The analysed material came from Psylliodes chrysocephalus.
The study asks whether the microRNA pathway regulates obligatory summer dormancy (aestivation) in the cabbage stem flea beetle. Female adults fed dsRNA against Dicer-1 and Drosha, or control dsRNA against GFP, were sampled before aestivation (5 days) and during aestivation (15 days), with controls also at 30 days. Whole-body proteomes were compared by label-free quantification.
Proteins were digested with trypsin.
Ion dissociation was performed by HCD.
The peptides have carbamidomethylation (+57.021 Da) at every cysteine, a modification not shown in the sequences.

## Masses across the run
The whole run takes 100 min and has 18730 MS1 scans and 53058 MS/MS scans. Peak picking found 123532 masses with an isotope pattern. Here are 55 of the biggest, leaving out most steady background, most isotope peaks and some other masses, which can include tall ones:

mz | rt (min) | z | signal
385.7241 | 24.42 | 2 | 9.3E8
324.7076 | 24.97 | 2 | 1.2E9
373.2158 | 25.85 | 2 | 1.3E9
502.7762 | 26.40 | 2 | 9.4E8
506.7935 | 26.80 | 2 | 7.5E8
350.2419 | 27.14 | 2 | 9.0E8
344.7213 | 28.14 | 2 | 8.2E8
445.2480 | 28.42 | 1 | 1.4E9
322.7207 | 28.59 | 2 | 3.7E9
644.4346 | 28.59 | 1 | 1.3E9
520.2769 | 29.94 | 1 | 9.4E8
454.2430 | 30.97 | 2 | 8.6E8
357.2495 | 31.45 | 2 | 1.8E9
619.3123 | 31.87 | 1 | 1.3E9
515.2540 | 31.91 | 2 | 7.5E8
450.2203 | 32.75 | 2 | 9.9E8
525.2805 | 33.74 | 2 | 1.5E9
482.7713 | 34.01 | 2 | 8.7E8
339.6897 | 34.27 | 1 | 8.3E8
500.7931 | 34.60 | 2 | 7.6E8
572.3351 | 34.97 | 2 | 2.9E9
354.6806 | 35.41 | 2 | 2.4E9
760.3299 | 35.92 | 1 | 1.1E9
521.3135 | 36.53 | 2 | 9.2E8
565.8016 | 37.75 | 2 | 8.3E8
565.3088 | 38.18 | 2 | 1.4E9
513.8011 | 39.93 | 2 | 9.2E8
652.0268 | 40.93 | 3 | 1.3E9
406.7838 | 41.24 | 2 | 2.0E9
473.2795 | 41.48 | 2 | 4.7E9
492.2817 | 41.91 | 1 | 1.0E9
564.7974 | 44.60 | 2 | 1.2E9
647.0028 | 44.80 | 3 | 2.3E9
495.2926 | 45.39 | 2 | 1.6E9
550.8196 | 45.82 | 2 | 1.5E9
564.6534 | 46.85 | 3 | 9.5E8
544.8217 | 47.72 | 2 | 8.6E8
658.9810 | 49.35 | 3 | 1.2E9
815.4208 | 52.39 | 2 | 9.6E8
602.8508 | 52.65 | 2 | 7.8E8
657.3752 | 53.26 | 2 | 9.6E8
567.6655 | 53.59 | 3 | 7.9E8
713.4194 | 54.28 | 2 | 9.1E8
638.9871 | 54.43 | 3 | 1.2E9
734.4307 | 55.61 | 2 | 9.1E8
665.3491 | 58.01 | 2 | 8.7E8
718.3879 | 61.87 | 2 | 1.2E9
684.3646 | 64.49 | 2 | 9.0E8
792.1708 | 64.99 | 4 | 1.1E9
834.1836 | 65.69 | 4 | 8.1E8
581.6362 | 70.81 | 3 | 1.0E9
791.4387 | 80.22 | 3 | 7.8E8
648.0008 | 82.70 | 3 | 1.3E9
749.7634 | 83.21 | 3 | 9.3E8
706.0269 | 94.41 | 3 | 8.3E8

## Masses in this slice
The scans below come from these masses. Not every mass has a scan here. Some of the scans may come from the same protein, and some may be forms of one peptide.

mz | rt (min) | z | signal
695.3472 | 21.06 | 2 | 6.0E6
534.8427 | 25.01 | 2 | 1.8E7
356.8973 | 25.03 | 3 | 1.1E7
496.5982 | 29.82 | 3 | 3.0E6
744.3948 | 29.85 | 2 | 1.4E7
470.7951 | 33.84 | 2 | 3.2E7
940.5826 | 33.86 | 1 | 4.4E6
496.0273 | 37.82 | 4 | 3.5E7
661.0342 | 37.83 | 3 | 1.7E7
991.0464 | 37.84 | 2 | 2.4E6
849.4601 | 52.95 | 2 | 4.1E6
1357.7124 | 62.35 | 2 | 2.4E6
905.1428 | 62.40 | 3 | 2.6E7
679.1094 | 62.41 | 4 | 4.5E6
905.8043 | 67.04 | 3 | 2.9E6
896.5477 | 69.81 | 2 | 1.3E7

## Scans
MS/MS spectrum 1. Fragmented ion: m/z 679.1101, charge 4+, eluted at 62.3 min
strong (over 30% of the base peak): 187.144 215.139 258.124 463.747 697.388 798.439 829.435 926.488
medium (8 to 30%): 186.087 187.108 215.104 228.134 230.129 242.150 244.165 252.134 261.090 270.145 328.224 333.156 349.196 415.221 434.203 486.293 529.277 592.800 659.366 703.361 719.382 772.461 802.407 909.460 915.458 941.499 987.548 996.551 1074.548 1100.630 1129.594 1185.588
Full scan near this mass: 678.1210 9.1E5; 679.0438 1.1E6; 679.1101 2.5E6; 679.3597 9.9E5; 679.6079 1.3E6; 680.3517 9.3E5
Fragment assignments:
187.144,a2
697.388,y6
215.139,b2
798.439,y7
1074.548,y9
486.293,y4
1129.594,b10
252.134,int. PAT-18
270.145,int. PAT
592.800,y10-18^2
349.196,y6^2
328.224,b3
1185.588,y10-17
909.460,y8-18
Top hit: TIIAMENDKIPATLQFETPNPEIK
Probability: 0.90
From: Uncharacterized protein (PSYICH_LOCUS14928, A0A9P0GMS7)
Further peaks fit a co-eluting peptide: AGVNISVVAGQLPPGAVAQMR (3+, m/z 679.04): b3 228.134, y8 829.435, y9 926.488, b11 996.551

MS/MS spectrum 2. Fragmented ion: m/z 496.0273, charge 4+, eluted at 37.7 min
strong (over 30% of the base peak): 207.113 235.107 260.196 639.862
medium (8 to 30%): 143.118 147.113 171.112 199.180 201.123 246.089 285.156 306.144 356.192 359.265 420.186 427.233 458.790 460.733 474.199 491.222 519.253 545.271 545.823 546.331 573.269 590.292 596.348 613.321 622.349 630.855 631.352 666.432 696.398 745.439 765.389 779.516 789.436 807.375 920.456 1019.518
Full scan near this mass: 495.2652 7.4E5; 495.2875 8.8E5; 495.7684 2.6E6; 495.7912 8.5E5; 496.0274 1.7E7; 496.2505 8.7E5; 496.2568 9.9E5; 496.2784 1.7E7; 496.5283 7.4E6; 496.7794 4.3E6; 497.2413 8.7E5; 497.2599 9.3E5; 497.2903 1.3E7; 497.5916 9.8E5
Fragment assignments:
639.862,y12^2
207.113,a2
235.107,b2
260.196,y2
590.292,b6
306.144,b3
147.113,y1
596.348,y11^2
666.432,y6
143.118,int. AV-28
545.823,y10^2
519.253,b5
285.156,int. AVN
779.516,y7
359.265,y3
696.398,y13^2
573.269,b6-17
201.123,int. LS
356.192,int. AAVN
171.112,int. AV
458.790,y8^2
631.352,y12-17^2
630.855,y12-18^2
Top hit: YAAVNALSTSSHLGHIVLK
Probability: 0.99
From: Uncharacterized protein (PSYICH_LOCUS14928, A0A9P0GMS7)

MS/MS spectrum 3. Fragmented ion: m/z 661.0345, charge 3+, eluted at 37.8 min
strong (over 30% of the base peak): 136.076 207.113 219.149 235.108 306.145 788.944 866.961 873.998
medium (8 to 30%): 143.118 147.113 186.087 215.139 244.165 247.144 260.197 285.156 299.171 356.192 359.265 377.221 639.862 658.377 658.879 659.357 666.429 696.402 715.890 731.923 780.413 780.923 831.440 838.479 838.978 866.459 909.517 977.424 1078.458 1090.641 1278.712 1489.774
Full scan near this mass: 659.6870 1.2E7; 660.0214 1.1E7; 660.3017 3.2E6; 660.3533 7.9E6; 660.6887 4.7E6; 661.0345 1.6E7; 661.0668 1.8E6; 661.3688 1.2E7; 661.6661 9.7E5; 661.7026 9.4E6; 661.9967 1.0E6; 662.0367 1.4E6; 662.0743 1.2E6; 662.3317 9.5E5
Same neutral mass as scan 2, at another charge and at about the same time. Shared peaks include that scan's b2, b3, y1, y2, y3, y6, y12^2 and y13^2.
Fragment assignments:
136.076,imm(Y)
235.108,b2
207.113,a2
306.145,b3
788.944,y15^2
873.998,y17^2
639.862,y12^2
696.402,y13^2
731.923,y14^2
838.978,y16^2 M+1
260.197,y2
1278.712,y12
285.156,int. AVN
838.479,y16^2
147.113,y1
909.517,y18^2
356.192,int. AAVN
666.429,y6
359.265,y3
299.171,int. NAL
186.087,int. NA
1090.641,y10
Top hit: YAAVNALSTSSHLGHIVLK
Probability: 0.99
From: Uncharacterized protein (PSYICH_LOCUS14928, A0A9P0GMS7)

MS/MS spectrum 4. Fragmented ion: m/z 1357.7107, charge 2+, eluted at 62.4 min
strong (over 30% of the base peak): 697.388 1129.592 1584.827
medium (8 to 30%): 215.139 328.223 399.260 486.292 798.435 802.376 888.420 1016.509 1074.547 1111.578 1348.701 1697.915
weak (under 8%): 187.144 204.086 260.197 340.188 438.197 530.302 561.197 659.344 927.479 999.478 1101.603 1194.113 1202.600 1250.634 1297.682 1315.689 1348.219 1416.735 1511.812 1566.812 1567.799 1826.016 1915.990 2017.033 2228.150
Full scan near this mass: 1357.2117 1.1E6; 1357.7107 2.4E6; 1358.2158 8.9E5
Fragment assignments:
1584.827,y14
1129.592,b10
697.388,y6
486.292,y4
798.435,y7
399.260,b4
888.420,b8
1348.701,prec-17^2
1697.915,y15
1016.509,b9
215.139,b2
328.223,b3
1111.578,b10-18
1074.547,y9
438.197,int. PNPE
2017.033,b18
1826.016,y16
659.344,b6
927.479,y8
1416.735,y12
260.197,y2
1202.600,y10
1315.689,y11
530.302,b5
187.144,a2
1567.799,y14-17
1297.682,b12
340.188,int. PEI
1101.603,a10
999.478,b9-17
1915.990,b17
1511.812,b14
1566.812,y14-18
Top hit: TIIAMENDKIPATLQFETPNPEIK selected as M+1
Probability: 0.99
From: Uncharacterized protein (PSYICH_LOCUS14928, A0A9P0GMS7)

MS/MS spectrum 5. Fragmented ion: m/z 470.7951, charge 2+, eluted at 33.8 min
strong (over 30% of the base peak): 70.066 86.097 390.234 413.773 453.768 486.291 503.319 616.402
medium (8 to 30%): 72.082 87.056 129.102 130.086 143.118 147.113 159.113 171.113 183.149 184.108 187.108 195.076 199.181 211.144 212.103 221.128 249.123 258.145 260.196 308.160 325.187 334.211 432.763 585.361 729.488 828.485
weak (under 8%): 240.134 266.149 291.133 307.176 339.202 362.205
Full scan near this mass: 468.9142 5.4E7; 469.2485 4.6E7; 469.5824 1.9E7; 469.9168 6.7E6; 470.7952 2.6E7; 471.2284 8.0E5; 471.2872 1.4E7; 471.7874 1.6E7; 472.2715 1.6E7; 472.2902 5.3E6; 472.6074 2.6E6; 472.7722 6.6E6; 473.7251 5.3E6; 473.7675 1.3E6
Fragment assignments:
86.097,imm(L/I)
616.402,y6
503.319,y5
390.234,y4
413.773,y8^2
486.291,y5-17
70.066,imm(P)
147.113,y1
171.113,int. IG
308.160,b3-17
325.187,b3
729.488,y7
183.149,int. PL-28
129.102,y1-18
184.108,a2
143.118,int. IG-28
212.103,b2
211.144,int. PL
72.082,imm(V)
130.086,y1-17
195.076,b2-17
258.145,int. IGS
187.108,y4-17^2
87.056,a1
307.176,b3-18
240.134,int. IGS-18
Top hit: NPLLIGSVK
Probability: 0.99
From: Uncharacterized protein (PSYICH_LOCUS14928, A0A9P0GMS7)

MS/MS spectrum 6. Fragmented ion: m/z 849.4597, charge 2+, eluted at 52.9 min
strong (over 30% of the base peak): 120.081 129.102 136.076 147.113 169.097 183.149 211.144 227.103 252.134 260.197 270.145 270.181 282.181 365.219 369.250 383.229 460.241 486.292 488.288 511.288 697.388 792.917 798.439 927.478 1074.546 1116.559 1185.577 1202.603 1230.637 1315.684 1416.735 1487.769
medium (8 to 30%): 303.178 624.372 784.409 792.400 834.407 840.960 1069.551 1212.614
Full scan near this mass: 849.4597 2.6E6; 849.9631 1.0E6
Compared with scan 1, this peptide measures about 1015.51 Da lighter. The peaks in common include scan 1's y4, y6, y7 and y9.
Fragment assignments:
792.917,y14^2
1074.546,y9
697.388,y6
486.292,y4
383.229,b4
129.102,y1-18
1202.603,y10
798.439,y7
211.144,b2
270.145,int. PAT
927.478,y8
365.219,b4-18
260.197,y2
120.081,imm(F)
147.113,y1
1185.577,y10-17
1315.684,y11
169.097,int. PA
1416.735,y12
511.288,int. PATLQ
183.149,a2
1487.769,y13
227.103,int. PE
252.134,int. PAT-18
282.181,b3
784.409,y14-17^2
624.372,b6
Top hit: IPATLQFETPNPEIK
Probability: 0.99
From: Uncharacterized protein (PSYICH_LOCUS14928, A0A9P0GMS7)

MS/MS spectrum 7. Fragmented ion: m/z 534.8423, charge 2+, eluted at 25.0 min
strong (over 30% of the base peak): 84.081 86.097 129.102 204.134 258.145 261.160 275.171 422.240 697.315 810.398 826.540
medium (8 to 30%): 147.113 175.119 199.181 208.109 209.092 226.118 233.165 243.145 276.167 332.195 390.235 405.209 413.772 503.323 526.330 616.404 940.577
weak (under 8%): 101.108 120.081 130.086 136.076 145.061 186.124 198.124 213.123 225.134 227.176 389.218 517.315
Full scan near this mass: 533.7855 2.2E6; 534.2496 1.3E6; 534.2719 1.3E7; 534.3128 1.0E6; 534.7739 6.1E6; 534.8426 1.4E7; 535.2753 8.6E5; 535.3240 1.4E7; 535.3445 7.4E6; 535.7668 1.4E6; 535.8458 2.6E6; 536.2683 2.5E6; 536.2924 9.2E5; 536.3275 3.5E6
Against scan 5, this peptide measures about 128.09 Da heavier. Shared peaks include that scan's y1, y4, y5, y6 and y8^2.
Fragment assignments:
275.171,b5-17^2
86.097,imm(L/I)
129.102,y1-18
826.540,y8
258.145,int. IGS
84.081,imm(K-17)
147.113,y1
226.118,b2-17
243.145,b2
199.181,int. LL-28
940.577,y9
413.772,y8^2
390.235,y4
503.323,y5
526.330,prec-17^2
616.404,y6
130.086,y1-17
145.061,int. GS
101.108,a1
227.176,int. LL
225.134,b2-18
Top hit: KNPLLIGSVK
Probability: 0.99
From: Uncharacterized protein (PSYICH_LOCUS14928, A0A9P0GMS7)

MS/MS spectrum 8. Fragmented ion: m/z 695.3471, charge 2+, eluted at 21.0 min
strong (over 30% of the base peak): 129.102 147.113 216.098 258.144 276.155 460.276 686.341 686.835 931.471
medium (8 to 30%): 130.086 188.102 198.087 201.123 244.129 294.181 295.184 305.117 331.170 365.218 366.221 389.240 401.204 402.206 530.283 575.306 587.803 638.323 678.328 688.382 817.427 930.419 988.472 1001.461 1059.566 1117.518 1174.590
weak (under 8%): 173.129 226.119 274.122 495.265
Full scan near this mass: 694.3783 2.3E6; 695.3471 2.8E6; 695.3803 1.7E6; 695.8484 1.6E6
Fragment assignments:
686.835,prec-17^2
129.102,y1-18
147.113,y1
931.471,y8
686.341,prec-18^2
276.155,y2
216.098,b2
258.144,y2-18
460.276,y4
1174.590,y10
638.323,y11^2
530.283,y9^2
188.102,a2
130.086,y1-17
587.803,y10^2
575.306,y5
1059.566,y9
930.419,b8
389.240,y3
1001.461,b9
817.427,y7
198.087,b2-18
244.129,int. DK
688.382,y6
Top hit: NTDKNELDALEK
Probability: 0.99
From: Uncharacterized protein (PSYICH_LOCUS14928, A0A9P0GMS7)

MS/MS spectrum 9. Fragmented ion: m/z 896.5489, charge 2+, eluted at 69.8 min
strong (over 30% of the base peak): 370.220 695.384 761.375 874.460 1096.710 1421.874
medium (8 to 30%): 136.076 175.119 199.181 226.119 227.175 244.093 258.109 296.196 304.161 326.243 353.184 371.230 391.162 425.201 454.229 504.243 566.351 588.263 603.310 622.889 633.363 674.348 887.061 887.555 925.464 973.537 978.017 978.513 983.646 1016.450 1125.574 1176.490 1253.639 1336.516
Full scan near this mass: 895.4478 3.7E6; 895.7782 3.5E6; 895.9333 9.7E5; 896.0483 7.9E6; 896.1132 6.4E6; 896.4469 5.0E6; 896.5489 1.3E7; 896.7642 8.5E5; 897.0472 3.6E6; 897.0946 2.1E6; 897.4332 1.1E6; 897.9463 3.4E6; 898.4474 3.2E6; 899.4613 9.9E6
Fragment assignments:
695.384,b6
1096.710,y10
370.220,b3
1421.874,y13
175.119,y1
227.175,int. IL
199.181,int. IL-28
622.889,b11^2
566.351,b10^2
Top hit: VNRPIDLPILLIASTR selected as M+1
Probability: 0.70
Competing matches: none of these (prob. 0.30)
From: Uncharacterized protein (PSYICH_LOCUS14928, A0A9P0GMS7), if the peptide is right

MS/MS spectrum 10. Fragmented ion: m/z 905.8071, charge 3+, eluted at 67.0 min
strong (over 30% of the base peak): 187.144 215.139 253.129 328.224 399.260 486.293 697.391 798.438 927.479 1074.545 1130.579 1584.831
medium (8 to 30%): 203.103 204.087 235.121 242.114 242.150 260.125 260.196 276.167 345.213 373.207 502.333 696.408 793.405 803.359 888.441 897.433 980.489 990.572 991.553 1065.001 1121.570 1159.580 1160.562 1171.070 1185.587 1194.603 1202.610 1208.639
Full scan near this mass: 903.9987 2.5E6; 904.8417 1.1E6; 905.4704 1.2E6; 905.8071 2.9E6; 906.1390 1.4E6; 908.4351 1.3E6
Fragment assignments:
215.139,b2
187.144,a2
697.391,y6
1074.545,y9
486.293,y4
927.479,y8
1584.831,y14
798.438,y7
328.224,b3
1130.579,b10
399.260,b4
1185.587,y10-17
242.150,int. LQ
1202.610,y10
260.196,y2
Top hit: TIIAMEN(+0.98)DKIPATLQFETPNPEIK selected as M+1
Probability: 0.85
Competing matches: none of these (prob. 0.15)
From: Uncharacterized protein (PSYICH_LOCUS14928, A0A9P0GMS7)

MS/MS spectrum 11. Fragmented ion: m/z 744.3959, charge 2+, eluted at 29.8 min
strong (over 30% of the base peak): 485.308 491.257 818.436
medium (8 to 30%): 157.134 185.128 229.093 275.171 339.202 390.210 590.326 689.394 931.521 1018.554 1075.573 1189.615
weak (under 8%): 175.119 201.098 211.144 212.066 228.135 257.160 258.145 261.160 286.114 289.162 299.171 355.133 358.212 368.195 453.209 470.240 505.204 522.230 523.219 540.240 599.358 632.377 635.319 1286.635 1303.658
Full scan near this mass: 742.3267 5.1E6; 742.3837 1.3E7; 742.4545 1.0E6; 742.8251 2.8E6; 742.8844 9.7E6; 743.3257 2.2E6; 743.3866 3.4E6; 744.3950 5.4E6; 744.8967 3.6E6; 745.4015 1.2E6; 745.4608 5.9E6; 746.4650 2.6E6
Fragment assignments:
818.436,y7
491.257,y4
590.326,y5
931.521,y8
157.134,a2
1075.573,y10
689.394,y6
1018.554,y9
185.128,b2
1189.615,y11
229.093,int. NN
390.210,y3
258.145,int. GSI
299.171,b3
1303.658,y12
1286.635,y12-17
175.119,y1
540.240,b6-17
453.209,b5-17
289.162,y2
286.114,int. NNG
228.135,int. LN
201.098,int. NN-28
470.240,b5
Top hit: ALNNGSIEVVTTNR
Probability: 0.99
From: Uncharacterized protein (PSYICH_LOCUS14928, A0A9P0GMS7)

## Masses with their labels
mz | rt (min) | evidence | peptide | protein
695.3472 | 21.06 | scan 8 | NTDKNELDALEK | Uncharacterized protein (A0A9P0GMS7)
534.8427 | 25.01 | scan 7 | KNPLLIGSVK | Uncharacterized protein (A0A9P0GMS7)
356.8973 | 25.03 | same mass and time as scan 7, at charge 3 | KNPLLIGSVK | Uncharacterized protein (A0A9P0GMS7)
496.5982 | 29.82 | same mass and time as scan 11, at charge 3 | ALNNGSIEVVTTNR | Uncharacterized protein (A0A9P0GMS7)
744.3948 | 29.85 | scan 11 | ALNNGSIEVVTTNR | Uncharacterized protein (A0A9P0GMS7)
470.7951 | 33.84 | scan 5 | NPLLIGSVK | Uncharacterized protein (A0A9P0GMS7)
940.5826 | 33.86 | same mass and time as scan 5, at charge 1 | NPLLIGSVK | Uncharacterized protein (A0A9P0GMS7)
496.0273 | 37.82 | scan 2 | YAAVNALSTSSHLGHIVLK | Uncharacterized protein (A0A9P0GMS7)
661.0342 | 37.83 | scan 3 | YAAVNALSTSSHLGHIVLK | Uncharacterized protein (A0A9P0GMS7)
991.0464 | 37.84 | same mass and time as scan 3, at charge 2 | YAAVNALSTSSHLGHIVLK | Uncharacterized protein (A0A9P0GMS7)
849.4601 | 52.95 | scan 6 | IPATLQFETPNPEIK | Uncharacterized protein (A0A9P0GMS7)
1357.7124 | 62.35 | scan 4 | TIIAMENDKIPATLQFETPNPEIK selected as M+1 | Uncharacterized protein (A0A9P0GMS7)
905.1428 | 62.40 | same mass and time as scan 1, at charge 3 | TIIAMENDKIPATLQFETPNPEIK | Uncharacterized protein (A0A9P0GMS7)
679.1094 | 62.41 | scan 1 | TIIAMENDKIPATLQFETPNPEIK | Uncharacterized protein (A0A9P0GMS7)
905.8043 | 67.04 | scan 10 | TIIAMEN(+0.98)DKIPATLQFETPNPEIK selected as M+1 | Uncharacterized protein (A0A9P0GMS7)
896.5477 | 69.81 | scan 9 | VNRPIDLPILLIASTR selected as M+1 (uncertain) | Uncharacterized protein (A0A9P0GMS7), if the peptide is right

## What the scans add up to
- Scans 1, 2, 3, 4, 5, 6, 7, 8, 10 and 11: 7 peptides of Uncharacterized protein (PSYICH_LOCUS14928, A0A9P0GMS7). These scans cover residues 296-307, 314-323, 341-378 and 384-402 of its 2132 residues. Scan 9 may belong here too.